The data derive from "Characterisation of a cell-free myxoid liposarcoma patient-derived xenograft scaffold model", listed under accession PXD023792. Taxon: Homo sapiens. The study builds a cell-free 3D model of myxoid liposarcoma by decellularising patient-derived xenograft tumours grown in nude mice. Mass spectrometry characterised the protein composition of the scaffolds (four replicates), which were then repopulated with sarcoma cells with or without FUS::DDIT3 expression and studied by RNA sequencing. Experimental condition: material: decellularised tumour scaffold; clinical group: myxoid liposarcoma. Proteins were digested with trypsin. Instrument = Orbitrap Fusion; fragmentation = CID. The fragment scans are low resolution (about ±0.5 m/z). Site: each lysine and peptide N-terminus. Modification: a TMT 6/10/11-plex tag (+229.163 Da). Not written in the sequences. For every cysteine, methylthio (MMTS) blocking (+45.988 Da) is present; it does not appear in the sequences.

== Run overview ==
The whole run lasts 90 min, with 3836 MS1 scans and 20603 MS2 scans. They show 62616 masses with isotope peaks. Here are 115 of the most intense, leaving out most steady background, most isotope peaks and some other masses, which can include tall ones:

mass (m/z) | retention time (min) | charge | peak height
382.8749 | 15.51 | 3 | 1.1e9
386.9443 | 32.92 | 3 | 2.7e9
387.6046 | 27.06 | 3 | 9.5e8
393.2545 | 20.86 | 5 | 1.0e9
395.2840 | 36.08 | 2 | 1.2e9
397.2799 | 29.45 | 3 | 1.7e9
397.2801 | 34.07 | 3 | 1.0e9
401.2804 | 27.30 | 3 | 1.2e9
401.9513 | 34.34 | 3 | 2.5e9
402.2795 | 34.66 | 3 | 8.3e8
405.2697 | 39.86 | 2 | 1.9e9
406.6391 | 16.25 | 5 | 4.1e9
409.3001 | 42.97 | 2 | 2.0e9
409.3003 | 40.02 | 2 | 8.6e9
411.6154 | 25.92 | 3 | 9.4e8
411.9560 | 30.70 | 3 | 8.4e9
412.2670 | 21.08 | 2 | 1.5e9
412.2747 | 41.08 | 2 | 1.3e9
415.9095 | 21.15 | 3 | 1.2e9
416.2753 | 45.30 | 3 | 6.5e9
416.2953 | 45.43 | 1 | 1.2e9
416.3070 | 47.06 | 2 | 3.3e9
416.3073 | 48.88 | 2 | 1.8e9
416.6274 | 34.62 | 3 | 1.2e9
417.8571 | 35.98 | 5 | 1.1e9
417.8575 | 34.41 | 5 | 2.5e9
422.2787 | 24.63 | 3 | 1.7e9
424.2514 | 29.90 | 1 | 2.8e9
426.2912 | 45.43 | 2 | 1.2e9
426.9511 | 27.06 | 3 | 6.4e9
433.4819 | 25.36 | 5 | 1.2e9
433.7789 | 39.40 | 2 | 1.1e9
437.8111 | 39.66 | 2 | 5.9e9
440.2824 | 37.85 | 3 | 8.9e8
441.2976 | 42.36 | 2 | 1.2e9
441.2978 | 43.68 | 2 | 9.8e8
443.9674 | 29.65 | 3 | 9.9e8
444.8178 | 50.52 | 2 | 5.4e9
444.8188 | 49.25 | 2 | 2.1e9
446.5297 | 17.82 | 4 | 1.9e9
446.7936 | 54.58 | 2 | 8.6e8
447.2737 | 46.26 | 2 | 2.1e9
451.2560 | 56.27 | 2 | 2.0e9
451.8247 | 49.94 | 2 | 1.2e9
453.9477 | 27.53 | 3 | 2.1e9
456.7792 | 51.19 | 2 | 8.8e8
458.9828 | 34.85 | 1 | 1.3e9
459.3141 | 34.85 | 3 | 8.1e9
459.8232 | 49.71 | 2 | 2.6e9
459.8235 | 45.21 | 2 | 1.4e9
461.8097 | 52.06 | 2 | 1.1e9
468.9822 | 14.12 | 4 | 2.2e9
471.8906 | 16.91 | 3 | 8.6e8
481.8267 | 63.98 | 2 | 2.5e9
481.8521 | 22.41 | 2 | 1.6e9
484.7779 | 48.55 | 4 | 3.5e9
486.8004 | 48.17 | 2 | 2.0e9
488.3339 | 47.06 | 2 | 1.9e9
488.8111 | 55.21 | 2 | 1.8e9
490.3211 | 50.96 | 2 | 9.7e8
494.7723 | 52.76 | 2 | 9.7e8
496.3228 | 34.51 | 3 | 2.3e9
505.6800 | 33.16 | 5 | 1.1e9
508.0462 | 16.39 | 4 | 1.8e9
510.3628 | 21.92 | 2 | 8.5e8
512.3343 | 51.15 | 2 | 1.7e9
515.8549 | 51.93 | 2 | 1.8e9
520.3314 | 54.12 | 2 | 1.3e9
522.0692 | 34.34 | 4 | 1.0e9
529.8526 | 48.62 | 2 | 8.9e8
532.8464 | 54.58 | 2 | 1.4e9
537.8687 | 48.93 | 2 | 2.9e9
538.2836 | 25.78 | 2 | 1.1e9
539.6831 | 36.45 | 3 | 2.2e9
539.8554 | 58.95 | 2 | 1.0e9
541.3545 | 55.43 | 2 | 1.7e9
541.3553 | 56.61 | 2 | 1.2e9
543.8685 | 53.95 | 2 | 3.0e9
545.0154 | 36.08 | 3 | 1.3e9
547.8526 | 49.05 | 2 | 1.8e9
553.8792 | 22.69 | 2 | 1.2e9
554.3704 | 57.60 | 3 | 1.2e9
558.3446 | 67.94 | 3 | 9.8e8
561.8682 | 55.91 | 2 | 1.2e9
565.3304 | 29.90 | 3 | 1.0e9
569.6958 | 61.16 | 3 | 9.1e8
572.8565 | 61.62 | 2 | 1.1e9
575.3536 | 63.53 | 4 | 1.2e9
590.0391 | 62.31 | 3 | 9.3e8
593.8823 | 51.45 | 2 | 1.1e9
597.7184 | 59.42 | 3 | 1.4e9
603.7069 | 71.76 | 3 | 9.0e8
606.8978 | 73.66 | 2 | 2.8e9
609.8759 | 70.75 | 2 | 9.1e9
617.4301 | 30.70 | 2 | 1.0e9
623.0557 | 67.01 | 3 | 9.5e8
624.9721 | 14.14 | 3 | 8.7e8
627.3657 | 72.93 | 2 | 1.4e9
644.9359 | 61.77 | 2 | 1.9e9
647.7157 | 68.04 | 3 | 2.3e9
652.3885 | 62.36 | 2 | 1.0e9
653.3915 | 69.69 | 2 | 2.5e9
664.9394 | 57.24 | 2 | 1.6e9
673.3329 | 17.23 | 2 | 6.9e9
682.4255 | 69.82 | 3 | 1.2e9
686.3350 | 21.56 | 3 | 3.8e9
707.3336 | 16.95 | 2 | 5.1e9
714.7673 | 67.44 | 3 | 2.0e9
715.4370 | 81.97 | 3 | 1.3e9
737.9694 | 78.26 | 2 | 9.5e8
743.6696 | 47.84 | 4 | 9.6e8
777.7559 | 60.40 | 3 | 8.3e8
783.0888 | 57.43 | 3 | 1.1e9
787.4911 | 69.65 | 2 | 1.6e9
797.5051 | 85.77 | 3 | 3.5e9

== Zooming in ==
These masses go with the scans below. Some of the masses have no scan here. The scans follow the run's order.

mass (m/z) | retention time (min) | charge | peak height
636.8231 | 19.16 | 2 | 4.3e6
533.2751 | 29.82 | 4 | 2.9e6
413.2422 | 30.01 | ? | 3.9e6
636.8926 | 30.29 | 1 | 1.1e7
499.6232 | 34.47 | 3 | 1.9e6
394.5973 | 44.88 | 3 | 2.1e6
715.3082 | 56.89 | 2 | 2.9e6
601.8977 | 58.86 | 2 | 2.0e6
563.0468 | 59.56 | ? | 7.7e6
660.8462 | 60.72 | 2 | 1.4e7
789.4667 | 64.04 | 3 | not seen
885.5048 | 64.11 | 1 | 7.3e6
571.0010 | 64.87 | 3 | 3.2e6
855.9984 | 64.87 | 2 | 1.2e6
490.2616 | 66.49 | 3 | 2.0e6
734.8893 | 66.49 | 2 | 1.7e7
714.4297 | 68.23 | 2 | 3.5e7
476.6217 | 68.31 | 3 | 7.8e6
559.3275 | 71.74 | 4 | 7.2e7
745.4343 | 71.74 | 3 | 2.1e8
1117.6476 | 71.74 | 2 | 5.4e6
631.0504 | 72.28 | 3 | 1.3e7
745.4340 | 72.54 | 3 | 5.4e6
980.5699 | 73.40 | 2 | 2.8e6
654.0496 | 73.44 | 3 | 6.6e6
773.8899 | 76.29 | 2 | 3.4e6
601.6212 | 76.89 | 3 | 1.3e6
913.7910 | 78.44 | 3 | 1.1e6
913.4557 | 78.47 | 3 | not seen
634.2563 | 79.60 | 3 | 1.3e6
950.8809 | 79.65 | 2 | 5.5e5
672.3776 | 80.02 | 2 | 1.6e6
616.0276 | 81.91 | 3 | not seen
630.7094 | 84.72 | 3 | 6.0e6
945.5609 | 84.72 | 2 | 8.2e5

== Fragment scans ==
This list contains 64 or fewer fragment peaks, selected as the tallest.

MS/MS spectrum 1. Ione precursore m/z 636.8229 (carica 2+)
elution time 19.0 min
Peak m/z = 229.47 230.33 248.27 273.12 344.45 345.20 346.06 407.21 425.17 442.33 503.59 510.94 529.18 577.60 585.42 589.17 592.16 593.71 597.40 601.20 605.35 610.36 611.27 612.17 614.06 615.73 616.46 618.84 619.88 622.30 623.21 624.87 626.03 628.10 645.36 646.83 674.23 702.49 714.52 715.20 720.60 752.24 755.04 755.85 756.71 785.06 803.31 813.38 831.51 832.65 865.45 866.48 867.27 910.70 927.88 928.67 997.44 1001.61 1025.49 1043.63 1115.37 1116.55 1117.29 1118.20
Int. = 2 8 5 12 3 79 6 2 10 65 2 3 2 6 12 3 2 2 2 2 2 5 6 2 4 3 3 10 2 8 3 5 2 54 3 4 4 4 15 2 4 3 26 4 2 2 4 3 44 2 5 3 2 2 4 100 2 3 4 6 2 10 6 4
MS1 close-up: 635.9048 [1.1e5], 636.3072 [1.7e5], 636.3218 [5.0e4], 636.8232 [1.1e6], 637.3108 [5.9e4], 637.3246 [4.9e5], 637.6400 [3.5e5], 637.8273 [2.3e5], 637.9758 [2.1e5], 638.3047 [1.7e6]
Explained peaks: no ion series assigned
Peptide: none found

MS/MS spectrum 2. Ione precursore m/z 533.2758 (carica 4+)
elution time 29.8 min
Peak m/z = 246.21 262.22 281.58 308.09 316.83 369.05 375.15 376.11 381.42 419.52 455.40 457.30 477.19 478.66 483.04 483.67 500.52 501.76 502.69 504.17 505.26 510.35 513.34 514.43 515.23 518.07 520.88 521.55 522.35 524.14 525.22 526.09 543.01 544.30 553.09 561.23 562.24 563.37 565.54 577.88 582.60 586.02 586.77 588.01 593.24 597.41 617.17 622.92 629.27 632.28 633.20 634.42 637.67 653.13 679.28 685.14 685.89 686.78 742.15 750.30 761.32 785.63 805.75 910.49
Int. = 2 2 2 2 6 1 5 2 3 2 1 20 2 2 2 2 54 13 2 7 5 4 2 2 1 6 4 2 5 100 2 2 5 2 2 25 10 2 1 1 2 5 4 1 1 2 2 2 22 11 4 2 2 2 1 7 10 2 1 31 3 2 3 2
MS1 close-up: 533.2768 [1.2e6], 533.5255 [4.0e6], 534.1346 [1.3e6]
Explained peaks: no ion series assigned
Peptide: not identified

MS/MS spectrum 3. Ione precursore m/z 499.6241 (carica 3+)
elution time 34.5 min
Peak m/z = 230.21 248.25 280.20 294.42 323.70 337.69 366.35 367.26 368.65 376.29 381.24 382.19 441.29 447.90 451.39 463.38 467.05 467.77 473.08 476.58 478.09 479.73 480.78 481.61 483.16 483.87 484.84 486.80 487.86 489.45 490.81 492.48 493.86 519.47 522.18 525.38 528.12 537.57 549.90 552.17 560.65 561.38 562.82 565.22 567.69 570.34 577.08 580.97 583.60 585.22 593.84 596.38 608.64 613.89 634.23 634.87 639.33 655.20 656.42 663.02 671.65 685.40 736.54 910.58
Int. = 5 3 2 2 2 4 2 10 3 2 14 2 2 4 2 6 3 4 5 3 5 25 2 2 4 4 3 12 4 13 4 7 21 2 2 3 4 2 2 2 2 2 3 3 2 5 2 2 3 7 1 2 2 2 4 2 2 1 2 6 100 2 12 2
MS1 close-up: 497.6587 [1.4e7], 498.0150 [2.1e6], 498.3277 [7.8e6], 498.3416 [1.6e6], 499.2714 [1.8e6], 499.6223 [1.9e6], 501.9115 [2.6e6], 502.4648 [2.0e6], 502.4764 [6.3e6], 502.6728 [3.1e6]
Explained peaks: 376.29: y1 +K, 525.38: y2 +C, 736.54: y4 +PN, 368.65: y4^2, 381.24: b3^2 +KSS, 486.80: b5^2 +PN, 493.86: precursor-H2O^3
Peptide: KSSPNCK 98%

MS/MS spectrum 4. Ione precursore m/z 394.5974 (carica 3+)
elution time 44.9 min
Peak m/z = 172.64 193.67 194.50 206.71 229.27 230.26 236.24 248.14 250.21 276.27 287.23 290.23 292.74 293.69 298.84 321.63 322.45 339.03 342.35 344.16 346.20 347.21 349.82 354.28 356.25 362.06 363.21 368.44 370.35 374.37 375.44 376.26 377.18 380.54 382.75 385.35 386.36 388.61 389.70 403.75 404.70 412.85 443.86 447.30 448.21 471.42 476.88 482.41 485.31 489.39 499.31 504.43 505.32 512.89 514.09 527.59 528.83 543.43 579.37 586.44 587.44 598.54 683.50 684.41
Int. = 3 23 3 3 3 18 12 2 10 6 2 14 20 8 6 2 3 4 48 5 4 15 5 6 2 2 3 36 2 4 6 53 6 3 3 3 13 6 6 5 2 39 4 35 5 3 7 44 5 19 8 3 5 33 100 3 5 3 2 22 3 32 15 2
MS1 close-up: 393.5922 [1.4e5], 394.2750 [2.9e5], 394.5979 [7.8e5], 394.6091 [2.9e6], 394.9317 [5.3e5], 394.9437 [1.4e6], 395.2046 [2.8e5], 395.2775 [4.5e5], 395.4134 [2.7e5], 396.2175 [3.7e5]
Explained peaks: 376.26: y1 +K, 489.39: y2 +L, 683.50: y4 +GH, 342.35: y4^2, 287.23: b1 +G, 386.36: b2 +V, 193.67: b2^2, 499.31: b3 +L, 250.21: b3^2, 347.21: b5^2 +GH, 377.18: y1+i, 684.41: y4+i
Peptide: GVLGHLK 95%

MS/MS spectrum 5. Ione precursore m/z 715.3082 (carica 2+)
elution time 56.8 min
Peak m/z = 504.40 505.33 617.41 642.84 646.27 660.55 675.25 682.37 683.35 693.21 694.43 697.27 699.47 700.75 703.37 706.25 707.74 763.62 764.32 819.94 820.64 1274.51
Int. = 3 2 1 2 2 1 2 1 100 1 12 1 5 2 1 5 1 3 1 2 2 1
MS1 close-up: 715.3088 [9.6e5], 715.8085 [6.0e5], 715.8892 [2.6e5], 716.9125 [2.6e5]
Explained peaks: 706.25: precursor-H2O^2
Peptide: ACLGCM(+15.99)GAGPGR 60%; something unlisted 40%

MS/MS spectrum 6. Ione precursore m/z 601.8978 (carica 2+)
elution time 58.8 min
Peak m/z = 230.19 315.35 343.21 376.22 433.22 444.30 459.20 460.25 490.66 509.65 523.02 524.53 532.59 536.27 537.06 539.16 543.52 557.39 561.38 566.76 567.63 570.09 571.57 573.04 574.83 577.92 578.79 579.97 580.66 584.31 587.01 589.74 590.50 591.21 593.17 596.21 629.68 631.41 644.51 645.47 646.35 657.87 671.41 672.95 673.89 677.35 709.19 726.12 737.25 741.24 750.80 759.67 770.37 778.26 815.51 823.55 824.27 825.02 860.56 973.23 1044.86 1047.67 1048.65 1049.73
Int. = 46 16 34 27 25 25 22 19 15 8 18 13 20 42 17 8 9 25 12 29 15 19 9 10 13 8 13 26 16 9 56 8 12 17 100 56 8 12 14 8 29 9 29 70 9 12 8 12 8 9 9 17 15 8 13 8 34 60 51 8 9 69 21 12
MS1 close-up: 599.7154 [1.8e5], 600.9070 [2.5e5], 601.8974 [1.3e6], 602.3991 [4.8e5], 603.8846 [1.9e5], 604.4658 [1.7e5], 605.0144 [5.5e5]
Explained peaks: 376.22: y1 +K, 433.22: y2 +G, 646.35: y4 +NV, 860.56: y6 +TL, 343.21: b1 +I, 444.30: b2 +T, 557.39: b3 +L, 671.41: b4 +N, 593.17: precursor-H2O^2
Peptide: ITLNVGK 99%

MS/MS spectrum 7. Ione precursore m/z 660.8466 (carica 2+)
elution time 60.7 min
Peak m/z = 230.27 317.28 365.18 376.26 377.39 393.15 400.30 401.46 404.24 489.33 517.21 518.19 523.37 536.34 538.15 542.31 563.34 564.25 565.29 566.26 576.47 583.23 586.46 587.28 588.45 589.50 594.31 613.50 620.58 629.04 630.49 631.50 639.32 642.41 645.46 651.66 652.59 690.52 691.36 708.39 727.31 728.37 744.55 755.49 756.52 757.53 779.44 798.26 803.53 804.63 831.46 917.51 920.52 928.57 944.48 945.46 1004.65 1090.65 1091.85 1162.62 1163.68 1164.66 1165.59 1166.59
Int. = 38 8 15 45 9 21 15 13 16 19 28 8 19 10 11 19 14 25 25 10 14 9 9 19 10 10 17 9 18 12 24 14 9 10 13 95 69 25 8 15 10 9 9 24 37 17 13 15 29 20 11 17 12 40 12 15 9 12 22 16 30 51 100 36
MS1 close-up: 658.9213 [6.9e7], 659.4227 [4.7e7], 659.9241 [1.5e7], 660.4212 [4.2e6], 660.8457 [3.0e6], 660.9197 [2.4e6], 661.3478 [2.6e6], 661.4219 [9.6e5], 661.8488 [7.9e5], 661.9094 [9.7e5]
Explained peaks: 376.26: y1 +K, 523.37: y2 +F, 594.31: y3 +A, 708.39: y4 +N, 779.44: y5 +A, 928.57: y6 +C, 393.15: b1 +Y, 542.31: b2 +C, 727.31: b4 +AN, 798.26: b5 +A, 945.46: b6 +F, 576.47: y3-H2O, 365.18: a1, 651.66: precursor-H2O^2, 377.39: y1+i
Peptide: YCANAFK 99%

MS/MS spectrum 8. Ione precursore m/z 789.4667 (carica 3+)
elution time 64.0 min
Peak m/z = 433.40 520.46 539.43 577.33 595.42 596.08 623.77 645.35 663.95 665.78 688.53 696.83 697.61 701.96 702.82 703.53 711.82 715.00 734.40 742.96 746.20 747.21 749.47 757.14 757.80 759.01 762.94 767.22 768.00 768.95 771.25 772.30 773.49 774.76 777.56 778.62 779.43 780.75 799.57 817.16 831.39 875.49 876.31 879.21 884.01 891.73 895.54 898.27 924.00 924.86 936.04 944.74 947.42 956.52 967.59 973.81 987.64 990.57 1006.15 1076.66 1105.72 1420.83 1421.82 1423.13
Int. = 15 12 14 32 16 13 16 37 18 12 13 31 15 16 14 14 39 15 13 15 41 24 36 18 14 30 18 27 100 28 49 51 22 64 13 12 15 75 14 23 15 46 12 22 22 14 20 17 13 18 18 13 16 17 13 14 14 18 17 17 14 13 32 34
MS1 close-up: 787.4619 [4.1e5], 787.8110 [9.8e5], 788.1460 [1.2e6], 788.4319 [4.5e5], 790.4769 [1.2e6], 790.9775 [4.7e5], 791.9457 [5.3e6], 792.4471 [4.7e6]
Explained peaks: 433.40: y2 +GK, 520.46: y3 +S, 577.33: y4 +G, 875.49: y7 +GLQ, 772.30: b3 +GKQ, 696.83: b8^2, 746.20: b9^2 +V, 774.76: b10^2 +G, 831.39: b11^2 +L, 895.54: b12^2 +Q, 924.00: b13^2 +G, 967.59: b14^2 or b5-H2O, 773.49: b3+i, 876.31: y7+i
Peptide: GKQNVIM(+15.99)FVGLQGSGK 99%

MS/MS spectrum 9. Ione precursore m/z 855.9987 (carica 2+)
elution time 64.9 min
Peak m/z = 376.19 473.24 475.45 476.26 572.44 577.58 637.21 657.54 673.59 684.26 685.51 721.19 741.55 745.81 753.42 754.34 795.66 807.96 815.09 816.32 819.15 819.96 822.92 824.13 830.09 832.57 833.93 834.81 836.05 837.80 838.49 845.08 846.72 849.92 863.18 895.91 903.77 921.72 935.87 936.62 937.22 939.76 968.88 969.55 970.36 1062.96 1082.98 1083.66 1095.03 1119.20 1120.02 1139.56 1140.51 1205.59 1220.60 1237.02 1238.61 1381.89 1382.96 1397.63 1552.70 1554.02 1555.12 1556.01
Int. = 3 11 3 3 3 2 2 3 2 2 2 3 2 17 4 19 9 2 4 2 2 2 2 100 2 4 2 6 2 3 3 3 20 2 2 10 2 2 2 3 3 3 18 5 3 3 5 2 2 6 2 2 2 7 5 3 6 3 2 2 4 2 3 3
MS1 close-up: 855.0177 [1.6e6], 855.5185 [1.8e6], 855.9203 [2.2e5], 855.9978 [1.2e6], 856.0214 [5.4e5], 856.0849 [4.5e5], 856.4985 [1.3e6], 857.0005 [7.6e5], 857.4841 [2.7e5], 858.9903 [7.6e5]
Explained peaks: 376.19: y1 +K, 473.24: y2 +P, 721.19: y4 +TM(+15.99), 1139.56: y8, 572.44: b3 +QTL, 832.57: b5 +LF, 1238.61: b9, 1220.60: b9-H2O, 657.54: a4, 846.72: precursor-H2O^2, 1140.51: y8+i
Peptide: QTLLFSATM(+15.99)PK 90%

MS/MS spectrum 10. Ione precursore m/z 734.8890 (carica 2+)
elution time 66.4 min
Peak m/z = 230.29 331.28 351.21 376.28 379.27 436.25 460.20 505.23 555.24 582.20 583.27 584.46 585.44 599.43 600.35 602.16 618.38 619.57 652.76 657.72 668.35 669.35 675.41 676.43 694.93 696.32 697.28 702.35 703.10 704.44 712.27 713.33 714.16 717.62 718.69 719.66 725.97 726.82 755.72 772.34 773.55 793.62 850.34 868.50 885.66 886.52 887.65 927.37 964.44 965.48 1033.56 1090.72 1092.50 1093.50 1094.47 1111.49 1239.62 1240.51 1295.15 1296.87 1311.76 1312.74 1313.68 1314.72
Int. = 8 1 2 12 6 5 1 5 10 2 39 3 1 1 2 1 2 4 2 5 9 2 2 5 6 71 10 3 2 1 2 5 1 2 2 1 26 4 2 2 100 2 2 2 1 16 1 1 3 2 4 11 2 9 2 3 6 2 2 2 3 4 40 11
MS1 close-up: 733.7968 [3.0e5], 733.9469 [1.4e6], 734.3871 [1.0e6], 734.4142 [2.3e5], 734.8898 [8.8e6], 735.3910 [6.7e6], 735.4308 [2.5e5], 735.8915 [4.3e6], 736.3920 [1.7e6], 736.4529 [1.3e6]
Explained peaks: 376.28: y1 +K, 505.23: y2 +E, 676.43: y4 +GN, 773.55: y5 +P, 886.52: y6 +L, 1033.56: y7 +F, 1090.72: y8 +G, 379.27: b1 +C, 436.25: b2 +G, 583.27: b3 +F, 696.32: b4 +L, 964.44: b7 +PGN, 1093.50: b8 +E, 351.21: a1, 555.24: a3, 668.35: a4, 725.97: precursor-H2O^2, 584.46: b3+i, 697.28: b4+i, 887.65: y6+i, 965.48: b7+i, 1094.47: b8+i
Peptide: CGFLPGNEK 99%

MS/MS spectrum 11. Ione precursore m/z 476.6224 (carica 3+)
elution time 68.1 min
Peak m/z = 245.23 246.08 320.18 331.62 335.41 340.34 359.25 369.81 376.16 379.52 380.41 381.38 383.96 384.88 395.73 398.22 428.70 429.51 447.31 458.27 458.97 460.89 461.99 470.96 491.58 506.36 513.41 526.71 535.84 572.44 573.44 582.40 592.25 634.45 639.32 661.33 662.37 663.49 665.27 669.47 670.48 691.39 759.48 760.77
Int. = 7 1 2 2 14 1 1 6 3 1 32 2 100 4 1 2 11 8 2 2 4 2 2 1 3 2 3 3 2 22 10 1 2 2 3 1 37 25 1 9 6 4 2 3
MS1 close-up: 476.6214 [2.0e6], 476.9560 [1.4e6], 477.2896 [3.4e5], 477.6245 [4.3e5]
Explained peaks: 376.16: y1 +K, 572.44: y3 +PV, 669.47: y4 +P, 335.41: y4^2, 383.96: y5^2 +P, 513.41: b3 +AVL, 662.37: b4 +C, 759.48: b5 +P, 380.41: b5^2, 428.70: b6^2 +P, 573.44: y3+i
Peptide: AVLCPPPVK 99%

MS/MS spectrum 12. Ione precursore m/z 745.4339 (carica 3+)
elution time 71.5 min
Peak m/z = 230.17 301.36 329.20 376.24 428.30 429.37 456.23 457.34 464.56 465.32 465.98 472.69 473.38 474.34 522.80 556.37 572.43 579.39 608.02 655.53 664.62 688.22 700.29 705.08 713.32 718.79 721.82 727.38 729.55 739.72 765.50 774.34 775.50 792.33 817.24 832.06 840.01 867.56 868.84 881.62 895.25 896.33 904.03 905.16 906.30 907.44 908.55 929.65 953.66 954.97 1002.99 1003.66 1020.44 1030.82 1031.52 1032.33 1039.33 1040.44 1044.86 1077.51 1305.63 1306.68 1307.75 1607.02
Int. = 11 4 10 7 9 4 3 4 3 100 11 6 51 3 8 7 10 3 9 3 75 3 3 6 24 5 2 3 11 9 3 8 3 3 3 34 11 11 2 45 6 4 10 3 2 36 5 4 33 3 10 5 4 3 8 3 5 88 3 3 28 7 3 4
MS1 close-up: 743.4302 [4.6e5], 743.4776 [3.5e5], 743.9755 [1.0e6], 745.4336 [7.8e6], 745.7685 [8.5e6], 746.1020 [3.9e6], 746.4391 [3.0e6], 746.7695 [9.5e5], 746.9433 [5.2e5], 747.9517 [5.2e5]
Explained peaks: 376.24: y1 +K, 473.38: y2 +P, 572.43: y3 +V, 929.65: y4 +K, 465.32: y4^2, 522.80: y5^2 +D, 579.39: y6^2 +L, 608.02: y7^2 +G, 664.62: y8^2 +L, 765.50: y10^2 +SD, 840.01: y11^2 +C, 904.03: y12^2 +Q, 953.66: y13^2 +V, 329.20: b1 +V, 428.30: b2 +V, 556.37: b3 +Q, 792.33: b5 +CS, 907.44: b6 +D, 1020.44: b7 +L, 1077.51: b8 +G, 1305.63: b10 +LD, 832.06: b11^2 +K, 881.62: b12^2 +V, 655.53: y8-H2O^2, 774.34: b5-H2O, 713.32: y9-H2O^2 or y9-NH3^2, 739.72: precursor-H2O^3, 474.34: y2+i, 775.50: b5-H2O+i, 908.55: b6+i, 1306.68: b10+i
Peptide: VVQCSDLGLDKVPK 99%

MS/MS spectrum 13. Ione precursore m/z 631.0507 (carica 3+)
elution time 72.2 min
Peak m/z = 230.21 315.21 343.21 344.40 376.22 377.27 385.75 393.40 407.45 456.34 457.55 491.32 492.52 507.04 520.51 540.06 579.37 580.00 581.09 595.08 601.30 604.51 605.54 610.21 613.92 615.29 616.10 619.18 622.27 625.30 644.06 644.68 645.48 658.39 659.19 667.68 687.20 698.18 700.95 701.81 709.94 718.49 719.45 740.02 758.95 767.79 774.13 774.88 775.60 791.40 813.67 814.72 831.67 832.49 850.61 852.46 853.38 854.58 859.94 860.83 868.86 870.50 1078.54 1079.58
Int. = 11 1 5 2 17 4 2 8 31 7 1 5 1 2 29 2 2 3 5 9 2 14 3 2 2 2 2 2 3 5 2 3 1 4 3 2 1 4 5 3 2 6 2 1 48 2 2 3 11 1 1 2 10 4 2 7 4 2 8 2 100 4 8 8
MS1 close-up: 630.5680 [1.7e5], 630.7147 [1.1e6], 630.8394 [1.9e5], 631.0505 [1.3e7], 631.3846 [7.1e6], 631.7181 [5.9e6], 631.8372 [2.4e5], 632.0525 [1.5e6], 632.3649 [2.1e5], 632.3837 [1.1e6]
Explained peaks: 376.22: y1 +K, 604.51: y3 +LD, 852.46: y5 +CV, 1078.54: y7 +PE, 718.49: y8^2 +K, 774.88: y9^2 +L, 343.21: b1 +L, 456.34: b2 +L, 407.45: b3^2 +K, 520.51: b5^2 +PE, 595.08: b6^2 +C, 700.95: b8^2 +VL, 377.27: y1+i, 605.54: y3+i, 853.38: y5+i
Peptide: LLKPECVLDK 99%

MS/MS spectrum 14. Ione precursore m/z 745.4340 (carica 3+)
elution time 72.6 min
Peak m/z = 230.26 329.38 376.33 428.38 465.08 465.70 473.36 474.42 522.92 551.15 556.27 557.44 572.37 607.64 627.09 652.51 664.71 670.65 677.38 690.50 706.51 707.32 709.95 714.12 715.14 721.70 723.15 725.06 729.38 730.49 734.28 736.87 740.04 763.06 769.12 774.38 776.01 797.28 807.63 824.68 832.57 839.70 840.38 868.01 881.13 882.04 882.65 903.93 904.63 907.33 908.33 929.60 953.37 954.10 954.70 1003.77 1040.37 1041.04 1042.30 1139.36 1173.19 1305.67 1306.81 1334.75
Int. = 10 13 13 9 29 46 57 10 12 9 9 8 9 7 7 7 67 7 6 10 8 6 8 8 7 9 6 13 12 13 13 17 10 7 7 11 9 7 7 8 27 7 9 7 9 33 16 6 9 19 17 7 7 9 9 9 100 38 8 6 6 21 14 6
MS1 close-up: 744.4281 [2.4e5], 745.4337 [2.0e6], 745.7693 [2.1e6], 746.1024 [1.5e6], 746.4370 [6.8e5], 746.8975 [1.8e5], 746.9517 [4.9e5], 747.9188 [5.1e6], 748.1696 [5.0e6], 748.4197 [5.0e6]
Same precursor as scan 12. Shared peaks include scan 12's y2, y3, y4, y4^2, y5^2, y8^2, y11^2 and y12^2.
Explained peaks: 376.33: y1 +K, 473.36: y2 +P, 572.37: y3 +V, 929.60: y4 +K, 465.70: y4^2, 522.92: y5^2 +D, 664.71: y8^2 +LGL, 840.38: y11^2 +CSD, 903.93: y12^2 +Q, 329.38: b1 +V, 428.38: b2 +V, 556.27: b3 +Q, 907.33: b6 +CSD, 1305.67: b10, 774.38: b5-H2O, 677.38: a4, 474.42: y2+i, 1306.81: b10+i
Peptide: VVQCSDLGLDKVPK 99%

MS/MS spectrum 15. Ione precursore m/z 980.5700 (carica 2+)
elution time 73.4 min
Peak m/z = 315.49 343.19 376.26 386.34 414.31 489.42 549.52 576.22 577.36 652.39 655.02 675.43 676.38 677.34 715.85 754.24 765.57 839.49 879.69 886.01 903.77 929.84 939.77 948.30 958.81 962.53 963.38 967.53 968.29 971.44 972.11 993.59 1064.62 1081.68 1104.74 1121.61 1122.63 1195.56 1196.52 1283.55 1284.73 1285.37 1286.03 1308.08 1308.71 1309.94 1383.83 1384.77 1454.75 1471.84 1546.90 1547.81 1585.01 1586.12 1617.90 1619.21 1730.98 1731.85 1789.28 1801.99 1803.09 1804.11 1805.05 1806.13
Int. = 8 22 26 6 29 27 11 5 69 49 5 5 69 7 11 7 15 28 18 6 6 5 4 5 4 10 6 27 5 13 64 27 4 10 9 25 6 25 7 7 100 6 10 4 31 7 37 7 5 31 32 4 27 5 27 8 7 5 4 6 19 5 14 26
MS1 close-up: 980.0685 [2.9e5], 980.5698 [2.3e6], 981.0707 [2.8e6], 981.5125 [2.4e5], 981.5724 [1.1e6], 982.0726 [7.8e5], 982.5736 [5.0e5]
Explained peaks: 376.26: y1 +K, 489.42: y2 +L, 652.39: y3 +Y, 765.57: y4 +I, 879.69: y5 +N, 993.59: y6 +N, 1121.61: y7 +Q, 1284.73: y8 +Y, 1383.83: y9 +V, 1546.90: y10 +Y, 1617.90: y11 +A, 343.19: b1 +L, 414.31: b2 +A, 577.36: b3 +Y, 676.38: b4 +V, 839.49: b5 +Y, 967.53: b6 +Q, 1081.68: b7 +N, 1195.56: b8 +N, 1308.71: b9 +I, 1471.84: b10 +Y, 1585.01: b11 +L, 1064.62: b7-NH3, 1454.75: b10-NH3, 386.34: a2, 971.44: precursor-H2O^2, 677.34: b4+i, 1122.63: y7+i, 1196.52: b8+i, 1384.77: y9+i, 1547.81: y10+i, 1586.12: b11+i
Peptide: LAYVYQNNIYLK 99%

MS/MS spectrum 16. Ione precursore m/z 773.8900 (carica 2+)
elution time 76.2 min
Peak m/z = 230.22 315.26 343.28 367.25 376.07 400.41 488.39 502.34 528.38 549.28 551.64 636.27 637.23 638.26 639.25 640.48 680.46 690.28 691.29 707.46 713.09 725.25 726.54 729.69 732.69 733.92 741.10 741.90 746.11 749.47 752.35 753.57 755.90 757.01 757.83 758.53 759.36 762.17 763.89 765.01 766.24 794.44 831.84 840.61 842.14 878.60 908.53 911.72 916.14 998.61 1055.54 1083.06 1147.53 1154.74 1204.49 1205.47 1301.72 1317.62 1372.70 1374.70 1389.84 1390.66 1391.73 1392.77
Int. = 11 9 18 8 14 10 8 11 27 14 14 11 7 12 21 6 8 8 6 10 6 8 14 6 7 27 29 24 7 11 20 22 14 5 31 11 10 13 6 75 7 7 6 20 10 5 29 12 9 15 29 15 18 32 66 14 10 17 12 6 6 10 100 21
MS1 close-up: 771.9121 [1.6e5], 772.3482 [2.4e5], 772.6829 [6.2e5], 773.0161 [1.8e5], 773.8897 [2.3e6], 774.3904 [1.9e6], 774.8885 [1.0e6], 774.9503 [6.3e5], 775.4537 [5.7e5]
Explained peaks: 639.25: y5, 753.57: y6 +N, 840.61: y7 +S, 911.72: y8 +A, 998.61: y9 +S, 1147.53: y10 +C, 1204.49: y11 +G, 343.28: b1 +L, 400.41: b2 +G, 549.28: b3 +C, 636.27: b4 +S, 707.46: b5 +A, 794.44: b6 +S, 908.53: b7 +N, 1055.54: b8 +F, 1154.74: b9 +V, 1301.72: b10 +F, 1372.70: b11 +A, 315.26: a1, 765.01: precursor-H2O^2, 1205.47: y11+i
Peptide: LGCSASNFVFAR 99%

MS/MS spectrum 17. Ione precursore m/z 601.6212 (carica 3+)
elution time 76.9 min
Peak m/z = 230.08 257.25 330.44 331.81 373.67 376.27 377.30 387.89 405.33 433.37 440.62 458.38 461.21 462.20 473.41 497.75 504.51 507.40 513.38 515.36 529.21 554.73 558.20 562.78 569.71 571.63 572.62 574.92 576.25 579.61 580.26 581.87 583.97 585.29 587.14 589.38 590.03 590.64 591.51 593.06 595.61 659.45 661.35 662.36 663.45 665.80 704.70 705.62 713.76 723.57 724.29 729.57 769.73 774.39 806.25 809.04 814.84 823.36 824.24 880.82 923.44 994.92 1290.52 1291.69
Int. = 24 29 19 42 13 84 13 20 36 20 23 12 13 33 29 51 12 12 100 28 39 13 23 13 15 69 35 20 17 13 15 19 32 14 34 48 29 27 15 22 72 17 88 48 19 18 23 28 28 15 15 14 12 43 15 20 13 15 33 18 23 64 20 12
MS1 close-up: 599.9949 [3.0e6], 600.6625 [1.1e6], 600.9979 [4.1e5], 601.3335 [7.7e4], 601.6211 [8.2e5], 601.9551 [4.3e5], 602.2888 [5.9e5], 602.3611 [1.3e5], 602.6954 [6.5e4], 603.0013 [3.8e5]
Explained peaks: 376.27: y1 +K, 513.38: y2 +H, 257.25: y2^2, 662.36: y3 +C, 331.81: y3^2, 405.33: y4^2 +F, 515.36: y6^2 +CA, 723.57: y10^2, 661.35: b5, 774.39: b6 +I, 387.89: b6^2, 923.44: b7 +C, 462.20: b7^2, 497.75: b8^2 +A, 1290.52: b10 +FC, 571.63: b9^2 or y7^2, 595.61: precursor-H2O^3, 377.30: y1+i, 663.45: y3+i, 1291.69: b10+i
Peptide: GASTDICAFCHK 99%

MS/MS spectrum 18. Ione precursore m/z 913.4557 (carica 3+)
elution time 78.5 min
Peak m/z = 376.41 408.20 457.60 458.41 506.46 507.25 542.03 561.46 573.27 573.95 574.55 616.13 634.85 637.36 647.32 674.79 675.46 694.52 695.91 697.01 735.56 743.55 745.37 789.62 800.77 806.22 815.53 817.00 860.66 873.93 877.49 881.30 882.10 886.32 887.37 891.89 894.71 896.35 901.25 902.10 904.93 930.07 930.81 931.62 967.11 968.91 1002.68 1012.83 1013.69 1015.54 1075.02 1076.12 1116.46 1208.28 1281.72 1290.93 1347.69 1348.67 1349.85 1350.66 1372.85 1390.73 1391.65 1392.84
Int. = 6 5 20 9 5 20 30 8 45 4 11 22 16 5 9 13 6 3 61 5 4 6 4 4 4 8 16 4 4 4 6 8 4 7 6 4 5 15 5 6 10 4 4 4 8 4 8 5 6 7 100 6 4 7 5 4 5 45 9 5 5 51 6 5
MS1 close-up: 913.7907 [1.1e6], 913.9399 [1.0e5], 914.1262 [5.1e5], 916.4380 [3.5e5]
Explained peaks: 376.41: y1 +K, 561.46: y3 +GQ, 735.56: y5 +SS, 877.49: y7 +AA, 1390.73: y12, 695.91: y12^2, 745.37: y13^2 +V, 1075.02: y20^2, 647.32: b5, 815.53: b7 +PA, 1013.69: b9 +VV, 507.25: b9^2, 1348.67: b12 +SCV, 674.79: b12^2, 967.11: b18^2, 1002.68: b19^2 +A, 896.35: b8-H2O, 1349.85: b12+i, 1391.65: y12+i
Peptide: CPGGGPAVVSCVPGPVYAASSGQK 90%

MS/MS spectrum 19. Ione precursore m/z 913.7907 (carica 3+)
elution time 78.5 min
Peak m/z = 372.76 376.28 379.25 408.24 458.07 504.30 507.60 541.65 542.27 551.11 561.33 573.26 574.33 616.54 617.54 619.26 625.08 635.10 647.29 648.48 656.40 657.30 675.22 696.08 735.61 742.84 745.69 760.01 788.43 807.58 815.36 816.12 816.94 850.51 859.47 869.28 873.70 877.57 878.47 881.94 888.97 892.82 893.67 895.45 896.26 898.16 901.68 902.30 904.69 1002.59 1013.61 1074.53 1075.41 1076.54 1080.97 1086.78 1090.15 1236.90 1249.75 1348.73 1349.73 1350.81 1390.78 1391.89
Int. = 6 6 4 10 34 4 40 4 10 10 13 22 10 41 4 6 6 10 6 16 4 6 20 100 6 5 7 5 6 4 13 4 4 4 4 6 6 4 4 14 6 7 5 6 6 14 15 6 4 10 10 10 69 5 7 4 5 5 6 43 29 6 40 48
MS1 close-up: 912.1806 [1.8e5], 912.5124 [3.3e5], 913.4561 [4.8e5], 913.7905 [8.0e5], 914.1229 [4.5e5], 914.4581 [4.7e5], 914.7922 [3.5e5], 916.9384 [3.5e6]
Explained peaks: 376.28: y1 +K, 504.30: y2 +Q, 561.33: y3 +G, 648.48: y4 +S, 735.61: y5 +S, 877.57: y7 +AA, 1236.90: y10 +PVY, 1390.78: y12 +PG, 696.08: y12^2, 745.69: y13^2 +V, 1075.41: y20^2, 379.25: b1 +C, 647.29: b5, 815.36: b7 +PA, 408.24: b7^2, 1013.61: b9 +VV, 507.60: b9^2, 551.11: b10^2 +S, 1249.75: b11 +C, 1348.73: b12 +V, 675.22: b12^2, 1002.59: b19^2, 788.43: y6-H2O, 859.47: y7-H2O, 458.07: b8^2 or b2-H2O, 1349.73: b12+i
Peptide: CPGGGPAVVSCVPGPVYAASSGQK with an M+1 precursor 99%

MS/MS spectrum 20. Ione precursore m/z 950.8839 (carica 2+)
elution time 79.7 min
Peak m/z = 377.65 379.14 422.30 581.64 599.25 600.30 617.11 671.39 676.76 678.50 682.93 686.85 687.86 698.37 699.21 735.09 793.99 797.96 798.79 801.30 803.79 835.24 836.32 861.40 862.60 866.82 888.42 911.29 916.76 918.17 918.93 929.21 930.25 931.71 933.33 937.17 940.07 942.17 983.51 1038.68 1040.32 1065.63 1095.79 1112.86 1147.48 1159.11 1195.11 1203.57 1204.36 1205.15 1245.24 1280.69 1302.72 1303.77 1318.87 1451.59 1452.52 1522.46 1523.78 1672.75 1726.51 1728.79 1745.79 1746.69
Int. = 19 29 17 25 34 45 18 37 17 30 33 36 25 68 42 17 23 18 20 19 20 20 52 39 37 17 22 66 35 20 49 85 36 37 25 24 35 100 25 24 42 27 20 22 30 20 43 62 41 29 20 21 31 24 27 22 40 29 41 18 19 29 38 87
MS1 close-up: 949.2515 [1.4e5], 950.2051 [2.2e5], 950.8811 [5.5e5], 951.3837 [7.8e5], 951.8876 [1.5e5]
Explained peaks: 678.50: y5, 836.32: y7 +TG, 983.51: y8 +F, 1040.32: y9 +G, 1203.57: y10 +Y, 1302.72: y11 +V, 1451.59: y12 +C, 379.14: b1 +C, 599.25: b3 +AC, 698.37: b4 +V, 861.40: b5 +Y, 422.30: a2, 942.17: precursor-H2O^2, 1303.77: y11+i
Peptide: CACVYGFTGPQCER 99%

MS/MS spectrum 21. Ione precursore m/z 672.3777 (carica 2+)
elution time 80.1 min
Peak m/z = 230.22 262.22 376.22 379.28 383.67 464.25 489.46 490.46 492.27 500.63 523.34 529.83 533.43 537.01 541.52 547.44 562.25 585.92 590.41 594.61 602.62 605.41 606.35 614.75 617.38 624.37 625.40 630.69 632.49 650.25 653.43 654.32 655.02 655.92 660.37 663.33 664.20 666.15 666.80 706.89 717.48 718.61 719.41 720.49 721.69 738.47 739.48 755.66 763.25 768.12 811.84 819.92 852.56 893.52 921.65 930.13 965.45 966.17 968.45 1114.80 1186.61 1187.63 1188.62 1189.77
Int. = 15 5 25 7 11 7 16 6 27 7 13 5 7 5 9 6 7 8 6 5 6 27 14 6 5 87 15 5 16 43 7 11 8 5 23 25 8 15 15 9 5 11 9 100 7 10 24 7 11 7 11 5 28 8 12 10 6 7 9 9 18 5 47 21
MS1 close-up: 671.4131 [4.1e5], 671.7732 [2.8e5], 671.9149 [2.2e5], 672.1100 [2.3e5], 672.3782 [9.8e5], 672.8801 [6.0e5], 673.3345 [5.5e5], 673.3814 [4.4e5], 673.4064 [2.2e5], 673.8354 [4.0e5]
Explained peaks: 376.22: y1 +K, 523.34: y2 +F, 624.37: y3 +T, 739.48: y4 +D, 852.56: y5 +L, 379.28: b1 +C, 492.27: b2 +L, 605.41: b3 +L, 720.49: b4 +D, 968.45: b6 +TF, 464.25: a2, 663.33: precursor-H2O^2, 606.35: b3+i, 625.40: y3+i
Peptide: CLLDTFK 99%

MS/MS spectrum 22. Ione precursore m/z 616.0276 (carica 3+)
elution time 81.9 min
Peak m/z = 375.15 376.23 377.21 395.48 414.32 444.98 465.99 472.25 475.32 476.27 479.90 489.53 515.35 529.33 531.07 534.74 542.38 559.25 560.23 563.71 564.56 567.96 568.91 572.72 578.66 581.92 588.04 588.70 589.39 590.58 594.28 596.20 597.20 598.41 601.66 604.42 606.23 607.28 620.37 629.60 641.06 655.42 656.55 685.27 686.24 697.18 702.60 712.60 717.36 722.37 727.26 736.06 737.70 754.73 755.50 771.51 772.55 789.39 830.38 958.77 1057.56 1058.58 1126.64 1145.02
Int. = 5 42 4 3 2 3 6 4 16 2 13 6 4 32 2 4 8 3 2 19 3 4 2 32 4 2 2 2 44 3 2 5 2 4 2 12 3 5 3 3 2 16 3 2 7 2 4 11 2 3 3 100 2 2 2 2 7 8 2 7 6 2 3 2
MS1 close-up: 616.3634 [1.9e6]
Explained peaks: 376.23: y1 +K, 475.32: y2 +V, 589.39: y3 +N, 702.60: y4 +L, 789.39: y5 +S, 567.96: y8^2 +PCV, 414.32: b2 +IA, 542.38: b4 +GA, 655.42: b5 +I, 712.60: b6 +G, 479.90: b8^2 +PC, 1057.56: b9 +V, 529.33: b9^2, 572.72: b10^2 +S, 736.06: b13^2 +LNV, 563.71: b10-H2O^2, 377.21: y1+i, 476.27: y2+i, 590.58: y3+i, 656.55: b5+i, 1058.58: b9+i
Peptide: IAGAIGPCVSLNVK 99%

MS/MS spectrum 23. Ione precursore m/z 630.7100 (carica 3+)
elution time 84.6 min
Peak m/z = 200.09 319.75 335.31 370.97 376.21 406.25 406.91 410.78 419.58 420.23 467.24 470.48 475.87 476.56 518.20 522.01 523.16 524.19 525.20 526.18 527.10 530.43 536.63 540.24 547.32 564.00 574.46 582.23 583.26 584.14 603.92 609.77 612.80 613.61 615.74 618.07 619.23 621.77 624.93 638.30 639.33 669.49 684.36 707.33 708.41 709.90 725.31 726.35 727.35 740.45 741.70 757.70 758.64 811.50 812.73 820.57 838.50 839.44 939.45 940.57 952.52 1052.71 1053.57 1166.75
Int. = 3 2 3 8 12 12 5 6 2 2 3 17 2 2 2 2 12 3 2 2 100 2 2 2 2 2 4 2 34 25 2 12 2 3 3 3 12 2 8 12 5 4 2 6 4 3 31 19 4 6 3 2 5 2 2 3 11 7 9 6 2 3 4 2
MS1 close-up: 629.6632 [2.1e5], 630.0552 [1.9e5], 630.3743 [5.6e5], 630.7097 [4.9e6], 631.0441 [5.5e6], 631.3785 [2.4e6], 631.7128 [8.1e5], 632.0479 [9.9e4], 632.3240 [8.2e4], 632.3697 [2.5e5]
Explained peaks: 376.21: y1 +K, 523.16: y2 +M(+15.99), 638.30: y3 +D, 319.75: y3^2, 725.31: y4 +S, 838.50: y5 +L, 540.24: y7^2 +QL, 669.49: b4, 740.45: b5 +A, 370.97: b5^2, 811.50: b6 +A, 406.25: b6^2, 939.45: b7 +Q, 470.48: b7^2, 1052.71: b8 +L, 527.10: b8^2, 583.26: b9^2 +L, 707.33: y4-H2O, 524.19: y2+i, 639.33: y3+i, 726.35: y4+i, 839.44: y5+i, 940.57: b7+i
Peptide: VQVLAAQLLSDM(+15.99)K 99%

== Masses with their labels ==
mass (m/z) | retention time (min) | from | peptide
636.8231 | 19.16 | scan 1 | no label
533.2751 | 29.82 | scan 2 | no label
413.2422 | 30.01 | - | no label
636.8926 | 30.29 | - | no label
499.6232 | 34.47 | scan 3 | KSSPNCK
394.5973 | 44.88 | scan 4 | GVLGHLK
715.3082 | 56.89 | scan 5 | ACLGCM(+15.99)GAGPGR (uncertain)
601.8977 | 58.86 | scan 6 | ITLNVGK
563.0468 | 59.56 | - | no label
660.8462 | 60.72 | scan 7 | YCANAFK
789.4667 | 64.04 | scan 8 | GKQNVIM(+15.99)FVGLQGSGK
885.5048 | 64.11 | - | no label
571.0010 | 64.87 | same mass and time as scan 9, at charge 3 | QTLLFSATM(+15.99)PK
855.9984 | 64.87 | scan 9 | QTLLFSATM(+15.99)PK
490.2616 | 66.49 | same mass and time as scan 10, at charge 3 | CGFLPGNEK
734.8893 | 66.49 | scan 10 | CGFLPGNEK
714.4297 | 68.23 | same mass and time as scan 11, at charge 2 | AVLCPPPVK
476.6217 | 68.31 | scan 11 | AVLCPPPVK
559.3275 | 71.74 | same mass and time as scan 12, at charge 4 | VVQCSDLGLDKVPK
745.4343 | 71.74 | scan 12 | VVQCSDLGLDKVPK
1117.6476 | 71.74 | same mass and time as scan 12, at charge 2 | VVQCSDLGLDKVPK
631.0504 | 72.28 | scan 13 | LLKPECVLDK
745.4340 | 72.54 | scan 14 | VVQCSDLGLDKVPK
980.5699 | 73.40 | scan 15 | LAYVYQNNIYLK
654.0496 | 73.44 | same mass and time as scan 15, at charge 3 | LAYVYQNNIYLK
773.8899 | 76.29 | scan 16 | LGCSASNFVFAR
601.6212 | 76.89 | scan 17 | GASTDICAFCHK
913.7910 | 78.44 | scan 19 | CPGGGPAVVSCVPGPVYAASSGQK with an M+1 precursor
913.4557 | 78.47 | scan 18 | CPGGGPAVVSCVPGPVYAASSGQK
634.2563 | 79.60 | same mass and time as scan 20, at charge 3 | CACVYGFTGPQCER
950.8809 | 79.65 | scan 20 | CACVYGFTGPQCER
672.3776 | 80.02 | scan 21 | CLLDTFK
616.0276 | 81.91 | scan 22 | IAGAIGPCVSLNVK
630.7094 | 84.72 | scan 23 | VQVLAAQLLSDM(+15.99)K
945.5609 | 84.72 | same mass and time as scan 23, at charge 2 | VQVLAAQLLSDM(+15.99)K